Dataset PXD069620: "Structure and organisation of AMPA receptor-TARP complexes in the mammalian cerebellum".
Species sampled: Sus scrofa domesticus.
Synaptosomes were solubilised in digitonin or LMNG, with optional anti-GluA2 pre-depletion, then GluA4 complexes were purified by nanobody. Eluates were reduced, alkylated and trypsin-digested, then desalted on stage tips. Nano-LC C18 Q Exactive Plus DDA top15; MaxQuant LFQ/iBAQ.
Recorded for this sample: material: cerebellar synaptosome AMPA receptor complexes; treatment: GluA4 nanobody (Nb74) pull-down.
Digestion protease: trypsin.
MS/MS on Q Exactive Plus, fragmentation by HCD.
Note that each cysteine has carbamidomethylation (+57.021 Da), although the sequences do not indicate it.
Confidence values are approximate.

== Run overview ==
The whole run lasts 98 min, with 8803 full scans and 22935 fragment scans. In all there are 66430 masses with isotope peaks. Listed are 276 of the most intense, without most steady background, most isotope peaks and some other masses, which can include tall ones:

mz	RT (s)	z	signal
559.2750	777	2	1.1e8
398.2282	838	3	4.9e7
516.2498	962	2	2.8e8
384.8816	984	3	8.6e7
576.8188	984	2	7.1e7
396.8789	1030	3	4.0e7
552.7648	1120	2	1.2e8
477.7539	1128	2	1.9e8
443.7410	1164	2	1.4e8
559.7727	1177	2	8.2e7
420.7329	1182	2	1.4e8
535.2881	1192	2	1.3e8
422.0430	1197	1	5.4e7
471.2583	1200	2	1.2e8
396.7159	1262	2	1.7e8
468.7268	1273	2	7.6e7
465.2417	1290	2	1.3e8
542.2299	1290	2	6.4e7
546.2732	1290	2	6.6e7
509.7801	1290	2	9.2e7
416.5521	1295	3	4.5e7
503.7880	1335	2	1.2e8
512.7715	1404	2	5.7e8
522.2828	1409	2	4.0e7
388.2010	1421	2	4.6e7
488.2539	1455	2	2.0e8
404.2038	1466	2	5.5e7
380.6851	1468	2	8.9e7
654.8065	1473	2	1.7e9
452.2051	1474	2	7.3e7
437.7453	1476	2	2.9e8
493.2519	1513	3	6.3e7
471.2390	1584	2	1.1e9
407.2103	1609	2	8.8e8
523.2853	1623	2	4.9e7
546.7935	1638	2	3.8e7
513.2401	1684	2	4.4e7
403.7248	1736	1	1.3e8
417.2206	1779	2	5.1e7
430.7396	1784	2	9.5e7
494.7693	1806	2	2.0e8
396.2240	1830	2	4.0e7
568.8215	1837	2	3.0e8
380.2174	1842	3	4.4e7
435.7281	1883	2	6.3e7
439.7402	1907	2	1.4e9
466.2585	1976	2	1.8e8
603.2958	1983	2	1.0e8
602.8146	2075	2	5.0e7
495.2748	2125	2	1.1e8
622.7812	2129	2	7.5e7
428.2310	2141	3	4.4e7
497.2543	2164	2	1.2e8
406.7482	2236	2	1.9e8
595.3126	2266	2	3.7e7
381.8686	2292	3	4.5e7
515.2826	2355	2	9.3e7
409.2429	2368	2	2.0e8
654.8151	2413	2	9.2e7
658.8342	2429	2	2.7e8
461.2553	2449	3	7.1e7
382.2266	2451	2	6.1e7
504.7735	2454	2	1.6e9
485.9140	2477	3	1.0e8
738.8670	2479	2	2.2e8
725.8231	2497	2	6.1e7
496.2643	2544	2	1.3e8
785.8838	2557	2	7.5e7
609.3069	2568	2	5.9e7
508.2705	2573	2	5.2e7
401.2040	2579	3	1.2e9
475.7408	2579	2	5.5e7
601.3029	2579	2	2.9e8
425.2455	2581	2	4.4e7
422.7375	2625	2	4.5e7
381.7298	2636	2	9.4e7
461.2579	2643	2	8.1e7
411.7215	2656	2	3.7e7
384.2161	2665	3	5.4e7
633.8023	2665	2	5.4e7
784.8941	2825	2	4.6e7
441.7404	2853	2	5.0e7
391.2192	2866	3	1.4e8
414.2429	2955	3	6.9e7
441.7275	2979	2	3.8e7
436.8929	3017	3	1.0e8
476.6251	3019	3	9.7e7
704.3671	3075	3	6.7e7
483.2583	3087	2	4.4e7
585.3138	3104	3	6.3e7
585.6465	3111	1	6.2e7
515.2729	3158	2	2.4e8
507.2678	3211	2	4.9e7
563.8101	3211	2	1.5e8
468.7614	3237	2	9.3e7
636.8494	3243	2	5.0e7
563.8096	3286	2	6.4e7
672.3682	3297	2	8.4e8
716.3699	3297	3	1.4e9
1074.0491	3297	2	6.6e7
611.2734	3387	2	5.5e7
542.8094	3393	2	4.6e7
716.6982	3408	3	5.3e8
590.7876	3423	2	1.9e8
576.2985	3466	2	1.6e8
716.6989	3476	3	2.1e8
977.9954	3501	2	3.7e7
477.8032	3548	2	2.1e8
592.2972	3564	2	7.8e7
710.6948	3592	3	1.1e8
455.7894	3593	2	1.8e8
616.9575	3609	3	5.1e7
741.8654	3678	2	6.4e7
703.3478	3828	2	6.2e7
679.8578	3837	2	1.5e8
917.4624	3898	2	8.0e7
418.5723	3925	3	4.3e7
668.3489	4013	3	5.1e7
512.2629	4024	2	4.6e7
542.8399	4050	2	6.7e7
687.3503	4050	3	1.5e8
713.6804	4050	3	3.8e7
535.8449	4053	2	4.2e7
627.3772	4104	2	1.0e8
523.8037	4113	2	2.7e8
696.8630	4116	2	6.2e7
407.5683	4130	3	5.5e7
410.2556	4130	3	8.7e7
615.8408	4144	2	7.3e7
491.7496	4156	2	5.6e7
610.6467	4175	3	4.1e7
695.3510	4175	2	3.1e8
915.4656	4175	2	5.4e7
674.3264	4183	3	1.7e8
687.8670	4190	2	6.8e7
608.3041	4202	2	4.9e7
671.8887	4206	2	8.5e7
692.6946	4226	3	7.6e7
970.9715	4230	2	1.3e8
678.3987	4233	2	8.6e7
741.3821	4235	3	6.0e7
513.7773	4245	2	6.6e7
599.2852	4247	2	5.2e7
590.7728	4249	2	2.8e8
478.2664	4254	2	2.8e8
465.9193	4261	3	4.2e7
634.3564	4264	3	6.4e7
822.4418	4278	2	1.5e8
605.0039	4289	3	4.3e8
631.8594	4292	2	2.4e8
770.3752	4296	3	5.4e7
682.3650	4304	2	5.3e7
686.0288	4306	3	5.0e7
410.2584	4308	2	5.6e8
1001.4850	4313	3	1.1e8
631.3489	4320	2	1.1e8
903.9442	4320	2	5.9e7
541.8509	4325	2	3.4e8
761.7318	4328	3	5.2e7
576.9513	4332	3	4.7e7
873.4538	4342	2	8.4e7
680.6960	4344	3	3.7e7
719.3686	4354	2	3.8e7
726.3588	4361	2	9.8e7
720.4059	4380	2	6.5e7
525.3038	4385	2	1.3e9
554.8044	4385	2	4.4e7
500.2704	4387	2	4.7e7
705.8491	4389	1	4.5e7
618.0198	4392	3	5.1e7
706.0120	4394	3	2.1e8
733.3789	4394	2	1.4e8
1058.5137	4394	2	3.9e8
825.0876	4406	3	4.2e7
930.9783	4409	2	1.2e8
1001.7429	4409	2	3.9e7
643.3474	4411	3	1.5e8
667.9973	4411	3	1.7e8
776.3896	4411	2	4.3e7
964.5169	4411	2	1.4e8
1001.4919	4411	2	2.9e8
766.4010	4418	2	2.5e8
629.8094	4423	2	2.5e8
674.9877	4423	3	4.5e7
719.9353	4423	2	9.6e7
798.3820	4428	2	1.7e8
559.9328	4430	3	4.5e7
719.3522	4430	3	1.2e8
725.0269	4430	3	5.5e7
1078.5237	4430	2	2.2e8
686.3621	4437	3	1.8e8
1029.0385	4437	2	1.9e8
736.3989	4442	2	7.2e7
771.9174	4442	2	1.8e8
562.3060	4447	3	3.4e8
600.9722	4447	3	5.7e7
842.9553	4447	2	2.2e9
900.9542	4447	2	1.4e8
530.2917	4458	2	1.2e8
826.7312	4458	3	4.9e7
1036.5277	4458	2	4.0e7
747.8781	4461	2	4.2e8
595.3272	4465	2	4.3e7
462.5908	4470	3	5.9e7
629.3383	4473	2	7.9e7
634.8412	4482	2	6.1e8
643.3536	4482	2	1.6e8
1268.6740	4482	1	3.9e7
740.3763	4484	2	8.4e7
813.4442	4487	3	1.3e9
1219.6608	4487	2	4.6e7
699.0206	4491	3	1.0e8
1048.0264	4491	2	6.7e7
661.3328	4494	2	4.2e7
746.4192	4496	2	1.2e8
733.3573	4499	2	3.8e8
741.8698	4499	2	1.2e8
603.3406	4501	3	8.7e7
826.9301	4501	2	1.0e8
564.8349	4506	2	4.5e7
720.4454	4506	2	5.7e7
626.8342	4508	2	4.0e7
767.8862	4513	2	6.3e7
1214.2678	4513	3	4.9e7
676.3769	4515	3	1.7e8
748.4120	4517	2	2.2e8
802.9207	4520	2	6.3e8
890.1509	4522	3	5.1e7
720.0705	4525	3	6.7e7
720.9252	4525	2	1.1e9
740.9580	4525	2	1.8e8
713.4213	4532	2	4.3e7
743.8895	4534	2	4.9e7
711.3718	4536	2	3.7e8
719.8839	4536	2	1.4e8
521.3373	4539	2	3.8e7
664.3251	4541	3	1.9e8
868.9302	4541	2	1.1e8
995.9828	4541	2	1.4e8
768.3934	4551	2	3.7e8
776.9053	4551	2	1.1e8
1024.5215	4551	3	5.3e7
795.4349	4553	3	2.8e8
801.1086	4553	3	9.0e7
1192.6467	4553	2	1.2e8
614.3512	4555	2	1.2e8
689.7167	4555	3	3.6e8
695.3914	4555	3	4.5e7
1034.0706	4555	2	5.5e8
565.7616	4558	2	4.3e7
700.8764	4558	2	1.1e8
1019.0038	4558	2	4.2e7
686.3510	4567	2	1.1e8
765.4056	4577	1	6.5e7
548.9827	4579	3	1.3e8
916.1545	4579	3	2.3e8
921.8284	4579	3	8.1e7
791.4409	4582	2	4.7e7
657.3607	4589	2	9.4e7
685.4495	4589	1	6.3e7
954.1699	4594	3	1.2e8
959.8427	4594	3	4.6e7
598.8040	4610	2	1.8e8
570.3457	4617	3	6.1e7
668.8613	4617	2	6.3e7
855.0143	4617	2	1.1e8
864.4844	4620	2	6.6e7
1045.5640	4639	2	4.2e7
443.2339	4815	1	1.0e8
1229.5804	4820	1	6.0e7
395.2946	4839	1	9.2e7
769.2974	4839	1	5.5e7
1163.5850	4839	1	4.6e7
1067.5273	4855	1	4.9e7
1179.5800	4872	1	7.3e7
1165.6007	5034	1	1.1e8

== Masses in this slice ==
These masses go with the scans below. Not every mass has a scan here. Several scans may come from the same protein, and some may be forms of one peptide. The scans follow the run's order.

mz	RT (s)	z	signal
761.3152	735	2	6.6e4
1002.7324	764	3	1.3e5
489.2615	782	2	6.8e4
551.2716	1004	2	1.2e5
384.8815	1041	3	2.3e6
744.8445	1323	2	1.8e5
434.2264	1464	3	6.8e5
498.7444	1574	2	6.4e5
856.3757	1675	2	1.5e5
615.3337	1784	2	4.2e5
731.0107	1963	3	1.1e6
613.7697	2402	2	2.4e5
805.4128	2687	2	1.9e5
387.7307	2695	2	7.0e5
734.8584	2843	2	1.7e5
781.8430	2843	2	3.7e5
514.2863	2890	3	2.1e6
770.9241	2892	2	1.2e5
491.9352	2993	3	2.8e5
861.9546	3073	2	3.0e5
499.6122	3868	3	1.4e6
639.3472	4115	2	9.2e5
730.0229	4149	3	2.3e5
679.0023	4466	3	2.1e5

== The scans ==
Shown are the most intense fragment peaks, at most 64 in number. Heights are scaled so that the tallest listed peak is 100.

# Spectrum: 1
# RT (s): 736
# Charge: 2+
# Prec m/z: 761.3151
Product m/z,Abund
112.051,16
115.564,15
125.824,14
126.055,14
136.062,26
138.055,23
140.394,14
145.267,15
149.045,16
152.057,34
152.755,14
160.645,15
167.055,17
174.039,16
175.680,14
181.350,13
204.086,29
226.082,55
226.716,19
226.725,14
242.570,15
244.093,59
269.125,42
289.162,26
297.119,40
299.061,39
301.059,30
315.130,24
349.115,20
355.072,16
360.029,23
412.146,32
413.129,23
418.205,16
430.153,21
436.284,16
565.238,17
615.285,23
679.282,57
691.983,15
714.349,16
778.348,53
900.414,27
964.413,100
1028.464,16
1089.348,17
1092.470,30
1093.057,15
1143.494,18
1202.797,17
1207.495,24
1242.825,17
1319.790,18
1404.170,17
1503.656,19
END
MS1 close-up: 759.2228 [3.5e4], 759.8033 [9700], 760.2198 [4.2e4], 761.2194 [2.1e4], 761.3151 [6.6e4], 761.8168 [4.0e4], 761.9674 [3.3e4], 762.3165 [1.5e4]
Call: ENADQGEVNM[+15.9949]ENR
Confidence: confident
From: CD99 molecule (Xg blood group) (A0A4X1TX07)
Peak labels:
mz,ion
226.08,b2-18
244.09,b2
289.16,y2
297.12,b3-18
315.13,b3
412.15,b4-18
413.13,b4-17
418.21,y3
430.15,b4
565.24,y4
615.29,y5-64
679.28,y5
714.35,y6-64
778.35,y6
900.41,y8-64
964.41,y8
1092.47,y9
1143.49,y10-64
1207.50,y10

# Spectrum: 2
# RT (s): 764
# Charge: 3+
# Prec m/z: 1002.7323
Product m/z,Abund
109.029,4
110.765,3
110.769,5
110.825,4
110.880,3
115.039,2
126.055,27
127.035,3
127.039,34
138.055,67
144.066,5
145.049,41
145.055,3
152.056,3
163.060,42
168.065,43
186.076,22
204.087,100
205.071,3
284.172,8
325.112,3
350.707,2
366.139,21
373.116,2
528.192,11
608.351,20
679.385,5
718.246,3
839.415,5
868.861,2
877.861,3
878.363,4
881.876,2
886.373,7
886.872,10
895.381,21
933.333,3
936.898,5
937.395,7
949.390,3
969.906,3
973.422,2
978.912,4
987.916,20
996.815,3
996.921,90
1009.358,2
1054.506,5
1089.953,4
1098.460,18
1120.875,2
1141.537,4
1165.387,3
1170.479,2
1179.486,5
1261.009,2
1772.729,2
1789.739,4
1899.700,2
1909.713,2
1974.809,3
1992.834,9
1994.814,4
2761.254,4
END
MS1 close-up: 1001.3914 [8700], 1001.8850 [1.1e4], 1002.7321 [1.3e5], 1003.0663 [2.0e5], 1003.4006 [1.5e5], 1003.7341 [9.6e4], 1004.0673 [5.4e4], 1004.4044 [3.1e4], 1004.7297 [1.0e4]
Call: ETCSGN[+1216.4229]SSQCAPNIHK
Confidence: probable
From: ADAM metallopeptidase domain 22 (A0A4X1UKX3)
Peak labels:
mz,ion
138.06,oxonium HexNAc fragment
144.07,oxonium HexNAc fragment
168.07,oxonium HexNAc-2H2O
186.08,oxonium HexNAc-H2O
204.09,oxonium HexNAc
284.17,y2
366.14,oxonium HexHexNAc
373.12,b3-18
528.19,oxonium Hex2HexNAc
608.35,y5
679.39,y6
718.25,b7-18
839.42,y7
895.38,Y0^2
933.33,b9-18
996.92,Y1^2
1054.51,y9
1098.46,Y2^2
1141.54,y10
1165.39,b11-17
1179.49,Y3^2
1789.74,Y0
1992.83,Y1

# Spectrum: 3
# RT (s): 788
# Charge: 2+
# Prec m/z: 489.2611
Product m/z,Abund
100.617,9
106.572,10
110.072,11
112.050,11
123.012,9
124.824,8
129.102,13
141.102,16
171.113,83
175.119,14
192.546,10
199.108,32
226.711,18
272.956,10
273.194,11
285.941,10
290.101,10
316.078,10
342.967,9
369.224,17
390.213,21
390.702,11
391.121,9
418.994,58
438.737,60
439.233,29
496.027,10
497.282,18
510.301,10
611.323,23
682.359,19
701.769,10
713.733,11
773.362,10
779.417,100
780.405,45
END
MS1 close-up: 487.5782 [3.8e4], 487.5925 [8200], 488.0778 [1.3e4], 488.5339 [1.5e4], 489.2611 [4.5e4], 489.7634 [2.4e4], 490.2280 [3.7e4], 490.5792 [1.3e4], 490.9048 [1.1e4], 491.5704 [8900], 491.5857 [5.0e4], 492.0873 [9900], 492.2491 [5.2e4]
Call: TPPANGAPPR
Confidence: confident
From: Proline rich transmembrane protein 2 (PRRT2, A0A8D1Y0Y9)
Peak labels:
mz,ion
171.11,a2
175.12,y1
199.11,b2
369.22,y3
390.21,y8^2
438.74,y9^2
497.28,y5
611.32,y6
682.36,y7
779.42,y8

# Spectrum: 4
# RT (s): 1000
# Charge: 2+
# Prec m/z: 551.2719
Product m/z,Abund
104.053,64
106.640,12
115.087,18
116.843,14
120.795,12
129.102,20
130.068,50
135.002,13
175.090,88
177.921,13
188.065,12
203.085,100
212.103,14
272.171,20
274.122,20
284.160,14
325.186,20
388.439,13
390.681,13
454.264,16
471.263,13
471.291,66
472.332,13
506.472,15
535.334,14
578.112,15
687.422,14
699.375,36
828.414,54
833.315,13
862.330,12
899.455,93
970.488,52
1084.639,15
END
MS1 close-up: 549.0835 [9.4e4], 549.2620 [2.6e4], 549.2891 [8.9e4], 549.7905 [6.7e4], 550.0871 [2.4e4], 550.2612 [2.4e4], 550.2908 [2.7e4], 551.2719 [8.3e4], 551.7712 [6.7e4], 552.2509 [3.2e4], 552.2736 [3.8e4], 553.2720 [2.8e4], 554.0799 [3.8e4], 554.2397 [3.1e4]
Call: MAAENNPNIK
Confidence: confident
From: Neurexin 3 (NRXN3, A0A8D0XKE5)
Peak labels:
mz,ion
104.05,imm M
129.10,y1-18
175.09,a2
203.09,b2
212.10,NP internal
274.12,b3
325.19,PNI internal
454.26,y4-17
471.29,y4
699.38,y6
828.41,y7
899.46,y8
970.49,y9

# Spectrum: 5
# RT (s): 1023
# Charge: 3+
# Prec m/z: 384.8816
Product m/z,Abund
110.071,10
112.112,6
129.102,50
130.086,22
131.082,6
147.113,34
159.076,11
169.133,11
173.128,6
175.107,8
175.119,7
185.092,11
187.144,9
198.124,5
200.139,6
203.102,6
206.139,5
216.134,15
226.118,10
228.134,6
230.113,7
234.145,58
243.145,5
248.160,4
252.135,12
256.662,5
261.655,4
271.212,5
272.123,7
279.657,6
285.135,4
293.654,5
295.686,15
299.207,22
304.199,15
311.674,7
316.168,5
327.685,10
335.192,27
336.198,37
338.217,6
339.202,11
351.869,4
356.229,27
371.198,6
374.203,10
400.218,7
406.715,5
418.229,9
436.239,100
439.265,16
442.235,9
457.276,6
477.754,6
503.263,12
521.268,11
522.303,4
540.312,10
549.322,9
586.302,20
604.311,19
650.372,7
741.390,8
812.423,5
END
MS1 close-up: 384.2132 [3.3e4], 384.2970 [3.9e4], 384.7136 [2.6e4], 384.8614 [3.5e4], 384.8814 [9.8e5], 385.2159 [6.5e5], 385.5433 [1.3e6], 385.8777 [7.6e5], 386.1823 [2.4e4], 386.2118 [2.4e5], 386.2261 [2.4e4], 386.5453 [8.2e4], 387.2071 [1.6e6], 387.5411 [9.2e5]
Call: no confident match

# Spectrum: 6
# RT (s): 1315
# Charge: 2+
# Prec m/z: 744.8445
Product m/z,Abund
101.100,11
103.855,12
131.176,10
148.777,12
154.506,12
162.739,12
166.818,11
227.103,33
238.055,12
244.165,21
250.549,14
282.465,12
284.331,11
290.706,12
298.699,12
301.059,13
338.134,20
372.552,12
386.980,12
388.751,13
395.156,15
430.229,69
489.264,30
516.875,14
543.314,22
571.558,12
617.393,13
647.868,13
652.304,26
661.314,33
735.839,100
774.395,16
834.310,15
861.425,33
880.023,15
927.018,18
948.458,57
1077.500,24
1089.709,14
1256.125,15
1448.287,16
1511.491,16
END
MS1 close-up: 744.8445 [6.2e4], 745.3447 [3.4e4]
Call: QGPEESSLGDSTGPK
Confidence: confident
From: Unconventional myosin-XVIIIa (A0A8D1J2S8)
Peak labels:
mz,ion
227.10,PE internal
244.17,y2
395.16,b4-17
489.26,y5
652.30,y13^2
661.31,y7
735.84,p-18^2
774.40,y8
861.43,y9
948.46,y10
1077.50,y11

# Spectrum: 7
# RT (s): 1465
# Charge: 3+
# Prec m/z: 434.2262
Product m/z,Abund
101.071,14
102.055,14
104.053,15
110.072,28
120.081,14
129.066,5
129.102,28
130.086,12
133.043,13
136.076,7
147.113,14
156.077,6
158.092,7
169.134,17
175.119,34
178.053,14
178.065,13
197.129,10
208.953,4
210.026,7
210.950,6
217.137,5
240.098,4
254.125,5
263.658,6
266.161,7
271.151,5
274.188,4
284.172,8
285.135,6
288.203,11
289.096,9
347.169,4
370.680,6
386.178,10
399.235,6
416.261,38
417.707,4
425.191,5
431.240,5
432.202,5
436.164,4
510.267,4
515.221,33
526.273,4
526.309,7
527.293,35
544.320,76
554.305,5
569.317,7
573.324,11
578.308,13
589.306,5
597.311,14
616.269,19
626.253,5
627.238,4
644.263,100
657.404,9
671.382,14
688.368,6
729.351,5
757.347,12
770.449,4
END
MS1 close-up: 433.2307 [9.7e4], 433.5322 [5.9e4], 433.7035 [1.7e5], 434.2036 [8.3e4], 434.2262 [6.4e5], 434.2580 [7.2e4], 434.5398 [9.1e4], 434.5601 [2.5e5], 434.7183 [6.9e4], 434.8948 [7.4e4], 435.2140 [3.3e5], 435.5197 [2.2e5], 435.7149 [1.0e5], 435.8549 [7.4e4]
Call: NRDEEIQQLR
Confidence: confident
From: Unconventional myosin-XVIIIa (A0A8D1J2S8)
Peak labels:
mz,ion
101.07,imm Q
102.06,imm E
158.09,y1-17
175.12,y1
254.13,b2-17
271.15,b2
288.20,y2
386.18,b3
399.24,y3-17
416.26,y3
515.22,b4
526.31,y4-18
527.29,y4-17
544.32,y4
616.27,a5
626.25,b5-18
627.24,b5-17
644.26,b5
657.40,y5
729.35,a6
757.35,b6

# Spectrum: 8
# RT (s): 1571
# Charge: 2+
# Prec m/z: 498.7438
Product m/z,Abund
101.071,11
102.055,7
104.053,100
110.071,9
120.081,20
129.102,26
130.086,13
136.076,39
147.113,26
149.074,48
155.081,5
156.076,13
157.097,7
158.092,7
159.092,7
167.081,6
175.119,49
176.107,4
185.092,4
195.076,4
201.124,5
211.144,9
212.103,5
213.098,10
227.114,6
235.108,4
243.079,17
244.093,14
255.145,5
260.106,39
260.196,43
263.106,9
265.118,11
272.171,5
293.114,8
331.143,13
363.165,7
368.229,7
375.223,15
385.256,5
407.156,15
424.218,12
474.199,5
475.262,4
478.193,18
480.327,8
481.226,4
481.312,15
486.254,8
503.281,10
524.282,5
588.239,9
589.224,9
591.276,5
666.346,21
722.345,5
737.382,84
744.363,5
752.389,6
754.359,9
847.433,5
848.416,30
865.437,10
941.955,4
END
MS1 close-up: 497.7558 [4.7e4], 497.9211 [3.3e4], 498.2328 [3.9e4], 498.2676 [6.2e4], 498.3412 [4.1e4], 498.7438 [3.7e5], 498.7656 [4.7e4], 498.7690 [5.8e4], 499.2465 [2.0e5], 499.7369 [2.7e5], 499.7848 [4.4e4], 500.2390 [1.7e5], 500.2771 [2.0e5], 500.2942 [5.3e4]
Call: MQAYQDIK
Confidence: confident
From: Glycoprotein M6B (GPM6B, A0A8D1Y7W3)
Peak labels:
mz,ion
101.07,imm Q
104.05,imm M
129.10,y1-18
130.09,y1-17
136.08,imm Y
147.11,y1
235.11,AY internal
243.08,b2-17
244.09,QD internal
260.11,b2
260.20,y2
331.14,b3
363.17,QAY internal
375.22,y3
407.16,YQD internal
424.22,y7-18^2
478.19,AYQD internal
486.25,y4-17
503.28,y4
666.35,y5
737.38,y6
847.43,y7-18
848.42,y7-17
865.44,y7

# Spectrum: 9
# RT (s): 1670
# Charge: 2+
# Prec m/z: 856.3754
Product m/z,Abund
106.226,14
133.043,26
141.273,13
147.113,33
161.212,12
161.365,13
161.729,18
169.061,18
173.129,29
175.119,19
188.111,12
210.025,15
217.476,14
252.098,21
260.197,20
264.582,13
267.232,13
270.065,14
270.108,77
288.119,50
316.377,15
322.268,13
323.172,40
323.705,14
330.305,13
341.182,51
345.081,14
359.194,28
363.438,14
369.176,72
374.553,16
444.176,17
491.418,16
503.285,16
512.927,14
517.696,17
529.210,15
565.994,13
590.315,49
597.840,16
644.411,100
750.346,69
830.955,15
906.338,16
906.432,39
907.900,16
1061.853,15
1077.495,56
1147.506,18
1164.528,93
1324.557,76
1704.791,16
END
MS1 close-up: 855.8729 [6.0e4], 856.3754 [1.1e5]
Call: EGTVCSGNGVCSNELK with an M+1 precursor
Confidence: confident
From: ADAM metallopeptidase domain 22 (A0A4X1UKX3)
Peak labels:
mz,ion
133.04,imm C(cam)
147.11,y1
169.06,b2-18
260.20,y2
270.11,b3-18
288.12,b3
369.18,b4-18
503.29,y4
529.21,b5-18
590.32,y5
750.35,y6
906.43,y8
1077.50,y10
1147.51,y11-17
1164.53,y11
1324.56,y12

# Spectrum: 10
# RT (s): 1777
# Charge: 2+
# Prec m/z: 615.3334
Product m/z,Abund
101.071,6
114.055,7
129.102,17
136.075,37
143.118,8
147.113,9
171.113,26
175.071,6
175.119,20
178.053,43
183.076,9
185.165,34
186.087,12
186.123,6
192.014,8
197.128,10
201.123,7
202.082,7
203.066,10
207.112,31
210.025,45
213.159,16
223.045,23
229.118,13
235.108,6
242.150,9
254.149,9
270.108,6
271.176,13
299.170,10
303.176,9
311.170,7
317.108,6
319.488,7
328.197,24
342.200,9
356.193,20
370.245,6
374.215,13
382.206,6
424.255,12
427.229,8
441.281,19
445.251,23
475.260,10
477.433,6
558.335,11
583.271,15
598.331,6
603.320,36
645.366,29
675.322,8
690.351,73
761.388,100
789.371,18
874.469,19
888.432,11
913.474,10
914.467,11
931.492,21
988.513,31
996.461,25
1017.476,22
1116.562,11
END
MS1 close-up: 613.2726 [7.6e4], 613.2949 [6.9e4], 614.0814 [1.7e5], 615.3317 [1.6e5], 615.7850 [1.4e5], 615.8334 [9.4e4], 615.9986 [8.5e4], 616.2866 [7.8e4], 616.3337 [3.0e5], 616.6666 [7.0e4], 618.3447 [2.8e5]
Call: LGAGGLASGATAQR
Confidence: confident
From: Proline rich transmembrane protein 1 (PRRT1, A0ABB5UQ04)
Peak labels:
mz,ion
101.07,imm Q
143.12,a2
171.11,b2
175.12,y1
186.09,GAG internal
242.15,b3
271.18,a4
299.17,b4
303.18,y2
328.20,a5
356.19,b5
374.22,y3
475.26,y4
603.32,y6
690.35,y7
761.39,y8
874.47,y9
913.47,y10-18
914.47,y10-17
931.49,y10
988.51,y11
1116.56,y13

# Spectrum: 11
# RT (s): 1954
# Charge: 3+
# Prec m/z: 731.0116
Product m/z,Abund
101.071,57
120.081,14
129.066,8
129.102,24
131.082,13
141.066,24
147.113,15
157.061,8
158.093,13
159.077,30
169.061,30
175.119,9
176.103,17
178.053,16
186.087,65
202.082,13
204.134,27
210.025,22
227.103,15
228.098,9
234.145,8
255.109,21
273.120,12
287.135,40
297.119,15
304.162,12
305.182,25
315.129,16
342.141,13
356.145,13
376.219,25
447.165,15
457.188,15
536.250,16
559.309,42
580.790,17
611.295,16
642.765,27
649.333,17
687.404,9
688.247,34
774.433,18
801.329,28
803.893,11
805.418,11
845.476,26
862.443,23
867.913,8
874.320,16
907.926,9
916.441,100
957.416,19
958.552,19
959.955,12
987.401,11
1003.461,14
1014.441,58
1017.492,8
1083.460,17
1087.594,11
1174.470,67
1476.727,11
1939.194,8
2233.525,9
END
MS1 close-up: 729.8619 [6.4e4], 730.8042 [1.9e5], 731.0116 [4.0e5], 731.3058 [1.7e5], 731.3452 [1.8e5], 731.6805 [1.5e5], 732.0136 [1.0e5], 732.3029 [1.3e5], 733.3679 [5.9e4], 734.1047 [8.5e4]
Call: ANSSPEETCQELASKPEVSK
Confidence: confident
From: Proline rich transmembrane protein 2 (PRRT2, A0A8D1Y0Y9)
Peak labels:
mz,ion
101.07,imm Q
129.10,y1-18
147.11,y1
158.09,a2
169.06,b2-17
186.09,b2
234.15,y2
255.11,b3-18
273.12,b3
342.14,b4-18
356.15,PEE internal
559.31,y5
687.40,y6
774.43,y7
845.48,y8
867.91,y15^2
907.93,y16-17^2
916.44,y16^2
958.55,y9
959.96,y17^2
1003.46,y18^2
1014.44,b19-17^2
1087.59,y10
1476.73,y13

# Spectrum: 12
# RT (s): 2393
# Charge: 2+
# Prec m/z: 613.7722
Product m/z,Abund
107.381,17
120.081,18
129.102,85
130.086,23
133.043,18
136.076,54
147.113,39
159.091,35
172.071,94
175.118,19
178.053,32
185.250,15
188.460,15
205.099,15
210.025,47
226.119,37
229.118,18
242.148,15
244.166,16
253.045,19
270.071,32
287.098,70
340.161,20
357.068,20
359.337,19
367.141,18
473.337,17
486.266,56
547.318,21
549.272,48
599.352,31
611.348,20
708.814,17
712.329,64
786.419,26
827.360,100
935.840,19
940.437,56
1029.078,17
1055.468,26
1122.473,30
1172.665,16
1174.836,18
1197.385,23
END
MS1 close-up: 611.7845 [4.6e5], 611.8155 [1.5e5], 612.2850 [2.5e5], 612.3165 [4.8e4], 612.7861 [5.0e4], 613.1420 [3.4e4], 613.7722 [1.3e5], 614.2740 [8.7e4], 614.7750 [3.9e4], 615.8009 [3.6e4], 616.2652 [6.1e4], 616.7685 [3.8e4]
Call: NGDIDYCELK
Confidence: confident
From: Neurexin 3 (NRXN3, A0A8D0XKE5)
Peak labels:
mz,ion
129.10,y1-18
130.09,y1-17
133.04,imm C(cam)
136.08,imm Y
147.11,y1
172.07,b2
229.12,DI internal
270.07,b3-17
287.10,b3
549.27,y4
712.33,y5
827.36,y6
940.44,y7
1055.47,y8

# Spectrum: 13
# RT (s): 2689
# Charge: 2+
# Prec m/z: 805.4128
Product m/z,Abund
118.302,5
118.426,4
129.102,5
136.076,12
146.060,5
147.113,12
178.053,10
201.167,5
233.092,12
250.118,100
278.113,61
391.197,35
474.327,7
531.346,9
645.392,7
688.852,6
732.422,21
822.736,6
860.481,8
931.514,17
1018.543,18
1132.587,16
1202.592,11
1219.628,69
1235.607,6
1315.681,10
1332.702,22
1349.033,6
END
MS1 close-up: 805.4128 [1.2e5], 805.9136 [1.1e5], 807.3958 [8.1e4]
Call: NYISNSAQSNGTLIK
Confidence: confident
From: Neurexin 3 (NRXN3, A0A8D0XKE5)
Peak labels:
mz,ion
129.10,y1-18
136.08,imm Y
147.11,y1
250.12,a2
278.11,b2
391.20,b3
474.33,y4
531.35,y5
645.39,y6
732.42,y7
860.48,y8
931.51,y9
1018.54,y10
1132.59,y11
1202.59,y12-17
1219.63,y12
1315.68,y13-17
1332.70,y13

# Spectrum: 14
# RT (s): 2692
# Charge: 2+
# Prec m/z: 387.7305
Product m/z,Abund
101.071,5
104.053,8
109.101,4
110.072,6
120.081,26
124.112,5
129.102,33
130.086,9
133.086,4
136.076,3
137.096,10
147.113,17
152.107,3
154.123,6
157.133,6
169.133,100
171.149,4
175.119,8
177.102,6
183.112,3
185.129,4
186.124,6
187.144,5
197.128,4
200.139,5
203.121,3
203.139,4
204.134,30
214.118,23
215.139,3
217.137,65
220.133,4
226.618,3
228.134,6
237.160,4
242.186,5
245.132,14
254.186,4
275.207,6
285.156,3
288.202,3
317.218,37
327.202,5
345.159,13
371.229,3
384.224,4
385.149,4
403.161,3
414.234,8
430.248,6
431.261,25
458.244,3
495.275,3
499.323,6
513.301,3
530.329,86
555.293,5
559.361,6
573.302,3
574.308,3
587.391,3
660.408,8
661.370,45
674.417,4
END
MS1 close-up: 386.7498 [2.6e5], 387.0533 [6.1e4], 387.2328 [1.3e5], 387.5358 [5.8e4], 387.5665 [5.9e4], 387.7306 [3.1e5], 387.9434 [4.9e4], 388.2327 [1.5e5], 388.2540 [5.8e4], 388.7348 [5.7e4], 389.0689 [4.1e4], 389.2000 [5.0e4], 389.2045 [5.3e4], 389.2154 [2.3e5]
Call: LMVNLGK
Confidence: confident
From: Neurexin 3 (NRXN3, A0A8D0XKE5)
Peak labels:
mz,ion
104.05,imm M
129.10,y1-18
130.09,y1-17
147.11,y1
186.12,y2-18
200.14,NL-28 internal
204.13,y2
214.12,VN internal
217.14,a2
228.13,NL internal
245.13,b2
285.16,NLG internal
317.22,y3
327.20,VNL internal
345.16,MVN internal
384.22,VNLG internal
414.23,y4-17
430.25,a4
431.26,y4
458.24,b4
513.30,y5-17
530.33,y5
661.37,y6

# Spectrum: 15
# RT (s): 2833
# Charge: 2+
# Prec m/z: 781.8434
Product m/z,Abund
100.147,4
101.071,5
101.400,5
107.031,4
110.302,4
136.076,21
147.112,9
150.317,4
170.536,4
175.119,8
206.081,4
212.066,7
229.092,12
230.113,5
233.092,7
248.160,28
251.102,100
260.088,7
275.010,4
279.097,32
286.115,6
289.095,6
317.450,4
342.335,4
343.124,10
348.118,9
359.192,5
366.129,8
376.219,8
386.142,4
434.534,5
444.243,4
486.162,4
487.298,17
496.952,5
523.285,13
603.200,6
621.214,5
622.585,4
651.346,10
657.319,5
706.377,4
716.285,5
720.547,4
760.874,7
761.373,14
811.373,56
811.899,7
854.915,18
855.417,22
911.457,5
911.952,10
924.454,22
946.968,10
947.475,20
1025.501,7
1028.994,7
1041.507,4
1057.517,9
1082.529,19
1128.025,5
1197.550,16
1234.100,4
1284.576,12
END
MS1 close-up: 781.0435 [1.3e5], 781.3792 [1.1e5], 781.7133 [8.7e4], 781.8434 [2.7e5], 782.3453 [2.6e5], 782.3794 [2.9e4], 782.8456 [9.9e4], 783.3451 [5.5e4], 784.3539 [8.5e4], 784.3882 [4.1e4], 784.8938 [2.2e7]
Call: DYSDGTICQFQTK
Confidence: confident
From: Golgin A7 family member B (GOLGA7B, A0A8D1FG80)
Peak labels:
mz,ion
101.07,imm Q
136.08,imm Y
147.11,y1
230.11,QT internal
248.16,y2
251.10,a2
260.09,SDG internal
279.10,b2
289.10,CQ internal
348.12,b3-18
359.19,y3-17
366.13,b3
376.22,y3
523.29,y4
621.21,b6-18
651.35,y5
811.37,y6
924.45,y7
1025.50,y8
1082.53,y9
1197.55,y10
1284.58,y11

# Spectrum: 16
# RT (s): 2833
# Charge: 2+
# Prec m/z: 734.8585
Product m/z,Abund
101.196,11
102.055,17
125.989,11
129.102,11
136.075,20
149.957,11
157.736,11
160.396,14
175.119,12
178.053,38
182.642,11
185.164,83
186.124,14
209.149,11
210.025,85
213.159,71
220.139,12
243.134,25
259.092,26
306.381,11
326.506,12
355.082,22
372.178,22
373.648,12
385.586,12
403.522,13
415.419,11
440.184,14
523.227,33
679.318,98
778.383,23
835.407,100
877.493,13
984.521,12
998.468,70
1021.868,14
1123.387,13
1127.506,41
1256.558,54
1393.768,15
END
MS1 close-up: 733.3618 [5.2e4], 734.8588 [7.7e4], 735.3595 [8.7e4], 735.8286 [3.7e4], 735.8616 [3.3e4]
Call: VLEEYGVGVCSTR
Confidence: confident
From: serine C-palmitoyltransferase (SPTLC2, A0A4X1T2C0)
Peak labels:
mz,ion
102.06,imm E
136.08,imm Y
175.12,y1
185.16,a2
213.16,b2
243.13,LE internal
259.09,EE internal
372.18,LEE internal
523.23,y4
679.32,y6
778.38,y7
835.41,y8
998.47,y9
1127.51,y10
1256.56,y11

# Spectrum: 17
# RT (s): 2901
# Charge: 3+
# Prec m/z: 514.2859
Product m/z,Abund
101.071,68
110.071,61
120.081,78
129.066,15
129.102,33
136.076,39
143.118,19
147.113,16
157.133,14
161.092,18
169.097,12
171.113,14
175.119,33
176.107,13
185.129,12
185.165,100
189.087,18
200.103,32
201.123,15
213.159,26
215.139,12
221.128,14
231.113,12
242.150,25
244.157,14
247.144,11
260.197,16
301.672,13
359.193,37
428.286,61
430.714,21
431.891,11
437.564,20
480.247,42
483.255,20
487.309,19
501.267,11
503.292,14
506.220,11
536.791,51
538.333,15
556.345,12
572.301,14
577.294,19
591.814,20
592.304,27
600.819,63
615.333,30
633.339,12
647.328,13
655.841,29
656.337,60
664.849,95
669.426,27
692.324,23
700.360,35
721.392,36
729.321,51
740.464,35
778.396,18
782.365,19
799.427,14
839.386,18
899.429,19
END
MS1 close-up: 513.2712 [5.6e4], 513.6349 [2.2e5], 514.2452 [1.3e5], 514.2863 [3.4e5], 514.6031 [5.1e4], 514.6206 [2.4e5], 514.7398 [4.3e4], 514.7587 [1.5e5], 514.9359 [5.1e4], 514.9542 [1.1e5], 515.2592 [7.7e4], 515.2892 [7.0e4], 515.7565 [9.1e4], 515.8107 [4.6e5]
Call: VLQQLVEEDRVGR
Confidence: confident
From: Proline rich transmembrane protein 2 (PRRT2, A0A8D1Y0Y9)
Peak labels:
mz,ion
101.07,imm Q
175.12,y1
185.17,a2
213.16,b2
244.16,y4^2
301.67,y5^2
430.71,y7^2
480.25,y8^2
487.31,y4
536.79,y9^2
591.81,y10-18^2
592.30,y10-17^2
600.82,y10^2
655.84,y11-18^2
656.34,y11-17^2
664.85,y11^2
721.39,y12^2

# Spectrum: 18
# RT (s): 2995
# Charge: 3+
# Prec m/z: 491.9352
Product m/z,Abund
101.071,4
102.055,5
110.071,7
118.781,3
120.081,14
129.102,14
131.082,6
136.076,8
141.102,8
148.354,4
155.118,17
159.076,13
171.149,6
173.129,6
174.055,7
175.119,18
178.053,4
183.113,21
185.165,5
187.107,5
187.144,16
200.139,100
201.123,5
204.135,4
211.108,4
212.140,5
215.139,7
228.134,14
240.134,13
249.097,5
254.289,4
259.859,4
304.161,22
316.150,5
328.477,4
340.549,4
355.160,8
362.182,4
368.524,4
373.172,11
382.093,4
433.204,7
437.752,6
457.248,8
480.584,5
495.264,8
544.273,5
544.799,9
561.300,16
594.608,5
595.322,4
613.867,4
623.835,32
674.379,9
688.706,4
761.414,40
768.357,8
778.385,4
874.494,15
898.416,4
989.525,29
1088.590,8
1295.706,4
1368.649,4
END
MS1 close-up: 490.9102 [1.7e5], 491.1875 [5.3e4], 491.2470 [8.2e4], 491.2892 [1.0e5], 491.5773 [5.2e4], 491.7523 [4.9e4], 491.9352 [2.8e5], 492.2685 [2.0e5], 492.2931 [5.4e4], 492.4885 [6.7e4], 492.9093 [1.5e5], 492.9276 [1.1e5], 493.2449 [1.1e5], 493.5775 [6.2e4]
Call: NIGTVDISIKEER
Confidence: confident
From: Neurexin 3 (NRXN3, A0A8D0XKE5)
Peak labels:
mz,ion
102.06,imm E
131.08,GT-28 internal
159.08,GT internal
173.13,TV-28 internal
175.12,y1
183.11,TV-18 internal
200.14,a2
201.12,TV internal
211.11,b2-17
228.13,b2
304.16,y2
316.15,TVD internal
373.17,GTVD internal
433.20,y3
437.75,y7^2
495.26,y8^2
544.27,y4-17
544.80,y9^2
561.30,y4
595.32,y10^2
623.84,y11^2
674.38,y5
761.41,y6
874.49,y7
989.53,y8
1088.59,y9

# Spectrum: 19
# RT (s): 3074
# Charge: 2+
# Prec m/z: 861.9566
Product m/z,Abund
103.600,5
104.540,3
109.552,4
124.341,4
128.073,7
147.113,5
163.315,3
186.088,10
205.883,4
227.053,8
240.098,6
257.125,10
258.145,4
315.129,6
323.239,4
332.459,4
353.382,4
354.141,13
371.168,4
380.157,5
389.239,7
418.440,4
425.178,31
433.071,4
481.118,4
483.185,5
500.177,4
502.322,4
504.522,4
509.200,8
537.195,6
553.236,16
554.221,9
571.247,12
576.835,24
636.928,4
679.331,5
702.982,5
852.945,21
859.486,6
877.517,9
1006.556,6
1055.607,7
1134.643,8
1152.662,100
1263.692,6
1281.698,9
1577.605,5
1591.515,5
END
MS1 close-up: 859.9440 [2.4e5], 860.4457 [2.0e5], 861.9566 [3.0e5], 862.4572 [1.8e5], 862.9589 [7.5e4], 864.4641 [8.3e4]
Call: QGANAEPPVQQTLLEK
Confidence: confident
From: CD99 molecule (Xg blood group) (A0A4X1TX07)
Peak labels:
mz,ion
147.11,y1
186.09,b2
240.10,b3-17
257.13,b3
258.15,y2-18
315.13,NAE internal
354.14,b4-17
371.17,b4
389.24,y3
425.18,b5-17
502.32,y4
553.24,b6-18
554.22,b6-17
571.25,b6
576.84,y10^2
852.95,p-18^2
859.49,y7
1055.61,y9
1134.64,y10-18
1152.66,y10
1263.69,y11-18
1281.70,y11

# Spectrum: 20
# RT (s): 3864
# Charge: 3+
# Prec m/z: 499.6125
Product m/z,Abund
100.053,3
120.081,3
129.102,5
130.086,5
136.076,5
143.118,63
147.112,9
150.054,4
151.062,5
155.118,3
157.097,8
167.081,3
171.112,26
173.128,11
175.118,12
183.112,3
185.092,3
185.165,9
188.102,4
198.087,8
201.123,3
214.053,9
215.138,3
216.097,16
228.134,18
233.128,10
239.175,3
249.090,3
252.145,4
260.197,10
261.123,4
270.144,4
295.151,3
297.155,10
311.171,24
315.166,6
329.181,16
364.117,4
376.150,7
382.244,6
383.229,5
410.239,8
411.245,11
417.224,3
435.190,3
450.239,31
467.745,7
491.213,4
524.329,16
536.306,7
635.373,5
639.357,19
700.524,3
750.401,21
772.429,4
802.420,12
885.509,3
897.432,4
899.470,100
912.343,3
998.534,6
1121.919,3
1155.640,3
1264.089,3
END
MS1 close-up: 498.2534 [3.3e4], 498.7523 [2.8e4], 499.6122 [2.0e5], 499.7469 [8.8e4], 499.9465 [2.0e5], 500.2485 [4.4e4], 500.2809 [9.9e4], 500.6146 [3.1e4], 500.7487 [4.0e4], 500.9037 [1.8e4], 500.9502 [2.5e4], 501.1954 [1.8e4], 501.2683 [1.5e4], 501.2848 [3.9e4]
Call: AVINTVPYDIVHR
Confidence: confident
From: Trimethyllysine dioxygenase, mitochondrial (A0A8D0NPK4)
Peak labels:
mz,ion
136.08,imm Y
143.12,a2
171.11,b2
173.13,TV-28 internal
175.12,y1
183.11,TV-18 internal
188.10,NT-28 internal
198.09,NT-18 internal
201.12,TV internal
216.10,NT internal
228.13,IN internal
233.13,PY-28 internal
261.12,PY internal
295.15,y2-17
297.16,NTV-18 internal
311.17,INT-18 internal
315.17,NTV internal
329.18,INT internal
376.15,PYD internal
411.25,y3
450.24,y7^2
524.33,y4
639.36,y5
802.42,y6
899.47,y7
998.53,y8

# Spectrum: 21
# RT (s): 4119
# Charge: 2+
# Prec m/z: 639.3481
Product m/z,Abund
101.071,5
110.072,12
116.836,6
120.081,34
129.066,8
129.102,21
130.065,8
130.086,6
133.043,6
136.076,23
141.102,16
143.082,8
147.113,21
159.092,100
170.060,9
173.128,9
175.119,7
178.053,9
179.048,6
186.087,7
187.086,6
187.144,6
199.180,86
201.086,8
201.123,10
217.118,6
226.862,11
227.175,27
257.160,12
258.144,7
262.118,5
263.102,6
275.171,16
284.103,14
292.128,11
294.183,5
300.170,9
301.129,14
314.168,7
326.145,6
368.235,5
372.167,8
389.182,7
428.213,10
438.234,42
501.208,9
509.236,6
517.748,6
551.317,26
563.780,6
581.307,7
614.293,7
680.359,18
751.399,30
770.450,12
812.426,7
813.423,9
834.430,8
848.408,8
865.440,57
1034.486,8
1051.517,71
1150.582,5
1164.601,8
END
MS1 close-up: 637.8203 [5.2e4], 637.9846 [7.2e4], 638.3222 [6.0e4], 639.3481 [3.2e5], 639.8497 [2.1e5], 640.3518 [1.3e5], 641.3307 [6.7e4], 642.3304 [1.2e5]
Call: ILWNAEIYQK
Confidence: confident
From: Trimethyllysine dioxygenase, mitochondrial (A0A8D0NPK4)
Peak labels:
mz,ion
101.07,imm Q
129.10,y1-18
130.09,y1-17
136.08,imm Y
147.11,y1
159.09,imm W
186.09,NA internal
199.18,a2
201.09,AE internal
227.18,b2
257.16,y2-18
258.14,y2-17
275.17,y2
292.13,YQ internal
300.17,LW internal
301.13,WN internal
314.17,AEI internal
372.17,WNA internal
428.21,NAEI internal
438.23,y3
501.21,WNAE internal
517.75,y8-17^2
551.32,y4
581.31,b5-17
680.36,y5
751.40,y6
848.41,y7-17
865.44,y7
1034.49,y8-17
1051.52,y8
1164.60,y9

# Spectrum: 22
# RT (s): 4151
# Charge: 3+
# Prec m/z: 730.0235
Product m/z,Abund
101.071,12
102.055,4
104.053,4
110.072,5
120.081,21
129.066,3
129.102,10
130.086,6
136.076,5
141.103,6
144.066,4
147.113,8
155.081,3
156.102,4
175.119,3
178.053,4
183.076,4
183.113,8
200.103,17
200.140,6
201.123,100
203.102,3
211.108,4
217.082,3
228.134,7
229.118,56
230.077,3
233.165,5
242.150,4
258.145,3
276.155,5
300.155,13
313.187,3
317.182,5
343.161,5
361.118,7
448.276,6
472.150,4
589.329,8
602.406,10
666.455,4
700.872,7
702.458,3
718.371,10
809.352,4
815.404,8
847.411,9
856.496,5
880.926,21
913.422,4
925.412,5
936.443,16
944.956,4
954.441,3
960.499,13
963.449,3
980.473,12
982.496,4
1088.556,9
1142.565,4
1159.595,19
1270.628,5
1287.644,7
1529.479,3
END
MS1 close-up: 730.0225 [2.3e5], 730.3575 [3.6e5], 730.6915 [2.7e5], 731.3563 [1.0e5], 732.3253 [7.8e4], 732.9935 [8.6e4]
Call: DLAQMNDLQAQLEEANKEK
Confidence: confident
From: Unconventional myosin-XVIIIa (A0A8D1J2S8)
Peak labels:
mz,ion
101.07,imm Q
102.06,imm E
104.05,imm M
129.10,y1-18
130.09,y1-17
147.11,y1
200.10,AQ internal
201.12,a2
211.11,b2-18
229.12,b2
230.08,ND internal
242.15,LQ internal
258.15,y2-18
276.16,y2
300.16,b3
313.19,LAQ internal
343.16,NDL internal
361.12,MND internal
589.33,y5
700.87,y12^2
718.37,y6
815.40,y14^2
847.41,y7
880.93,y15^2
936.44,y16-17^2
944.96,y16^2
960.50,y8
980.47,y17^2
1088.56,y9
1142.57,y10-17
1159.60,y10
1270.63,y11-17
1287.64,y11

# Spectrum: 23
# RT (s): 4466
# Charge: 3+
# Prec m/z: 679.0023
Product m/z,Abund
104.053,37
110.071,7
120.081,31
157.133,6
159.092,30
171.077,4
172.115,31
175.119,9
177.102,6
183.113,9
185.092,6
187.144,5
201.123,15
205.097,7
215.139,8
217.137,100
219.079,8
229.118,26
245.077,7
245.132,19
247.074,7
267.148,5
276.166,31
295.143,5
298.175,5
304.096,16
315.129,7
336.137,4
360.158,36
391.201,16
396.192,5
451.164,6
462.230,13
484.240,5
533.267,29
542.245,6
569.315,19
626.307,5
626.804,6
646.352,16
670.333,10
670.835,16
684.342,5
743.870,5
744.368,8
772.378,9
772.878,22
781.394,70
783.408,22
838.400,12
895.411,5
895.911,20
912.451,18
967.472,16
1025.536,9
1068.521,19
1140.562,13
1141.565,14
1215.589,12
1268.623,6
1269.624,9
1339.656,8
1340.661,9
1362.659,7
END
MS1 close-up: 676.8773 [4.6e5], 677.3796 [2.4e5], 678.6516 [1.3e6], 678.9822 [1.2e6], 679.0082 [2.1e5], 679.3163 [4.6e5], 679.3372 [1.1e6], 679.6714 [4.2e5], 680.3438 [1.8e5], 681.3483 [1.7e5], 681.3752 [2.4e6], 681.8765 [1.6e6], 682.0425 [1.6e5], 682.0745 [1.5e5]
Call: LDETTLFFTWPDGHVTR
Confidence: confident
From: Trimethyllysine dioxygenase, mitochondrial (A0A8D0NPK4)
Peak labels:
mz,ion
110.07,imm H
120.08,imm F
159.09,imm W
175.12,y1
201.12,a2
229.12,b2
276.17,y2
391.20,y7^2
396.19,FFT internal
484.24,y8^2
542.25,b5-18
569.32,y5
684.34,y6
781.39,y7
967.47,b8
1068.52,b9
1215.59,y10
1362.66,y11

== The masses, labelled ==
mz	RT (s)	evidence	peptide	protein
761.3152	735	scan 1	ENADQGEVNM[+15.9949]ENR	CD99 molecule (Xg blood group) (A0A4X1TX07)
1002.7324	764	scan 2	ETCSGN[+1216.4229]SSQCAPNIHK	ADAM metallopeptidase domain 22 (A0A4X1UKX3)
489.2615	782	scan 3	TPPANGAPPR	PRRT2
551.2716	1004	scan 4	MAAENNPNIK	NRXN3
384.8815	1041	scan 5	unknown	-
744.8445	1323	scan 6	QGPEESSLGDSTGPK	Unconventional myosin-XVIIIa (A0A8D1J2S8)
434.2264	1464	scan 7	NRDEEIQQLR	Unconventional myosin-XVIIIa (A0A8D1J2S8)
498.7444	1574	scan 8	MQAYQDIK	GPM6B
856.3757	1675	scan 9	EGTVCSGNGVCSNELK with an M+1 precursor	ADAM metallopeptidase domain 22 (A0A4X1UKX3)
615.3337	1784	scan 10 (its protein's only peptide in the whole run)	LGAGGLASGATAQR	PRRT1 (rests on one peptide)
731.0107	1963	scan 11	ANSSPEETCQELASKPEVSK	PRRT2
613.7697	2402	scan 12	NGDIDYCELK	NRXN3
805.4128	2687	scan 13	NYISNSAQSNGTLIK	NRXN3
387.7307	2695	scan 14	LMVNLGK	NRXN3
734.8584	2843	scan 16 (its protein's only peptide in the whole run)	VLEEYGVGVCSTR	SPTLC2 (rests on one peptide)
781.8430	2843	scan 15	DYSDGTICQFQTK	GOLGA7B
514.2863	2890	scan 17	VLQQLVEEDRVGR	PRRT2
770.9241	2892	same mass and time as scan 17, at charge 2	VLQQLVEEDRVGR	PRRT2
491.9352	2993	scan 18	NIGTVDISIKEER	NRXN3
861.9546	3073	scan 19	QGANAEPPVQQTLLEK	CD99 molecule (Xg blood group) (A0A4X1TX07)
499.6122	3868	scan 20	AVINTVPYDIVHR	Trimethyllysine dioxygenase, mitochondrial (A0A8D0NPK4)
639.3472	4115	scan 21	ILWNAEIYQK	Trimethyllysine dioxygenase, mitochondrial (A0A8D0NPK4)
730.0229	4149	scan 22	DLAQMNDLQAQLEEANKEK	Unconventional myosin-XVIIIa (A0A8D1J2S8)
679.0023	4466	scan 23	LDETTLFFTWPDGHVTR	Trimethyllysine dioxygenase, mitochondrial (A0A8D0NPK4)

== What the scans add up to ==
- Scans 1 and 19: 2 peptides of CD99 molecule (Xg blood group) (A0A4X1TX07). These scans cover residues 222-250 of its 250 residues.
- Scans 2 and 9: 2 peptides of ADAM metallopeptidase domain 22 (A0A4X1UKX3). These scans cover residues 566-581 and 736-751 of its 1024 residues.
- Scans 3, 11 and 17: 3 peptides of Proline rich transmembrane protein 2 (PRRT2, A0A8D1Y0Y9). These scans cover residues 97-116 and 218-240 of its 562 residues.
- Scans 4, 12, 13, 14 and 18: 5 peptides of Neurexin 3 (NRXN3, A0A8D0XKE5). These scans cover residues 743-749, 840-849, 1147-1159, 1265-1274 and 1628-1642 of its 1664 residues.
- Scans 6, 7 and 22: 3 peptides of Unconventional myosin-XVIIIa (A0A8D1J2S8). These scans cover residues 727-741, 1254-1263 and 1768-1786 of its 2427 residues.
- Scans 20, 21 and 23: 3 peptides of Trimethyllysine dioxygenase, mitochondrial (A0A8D0NPK4). These scans cover residues 164-180, 203-212 and 392-404 of its 474 residues.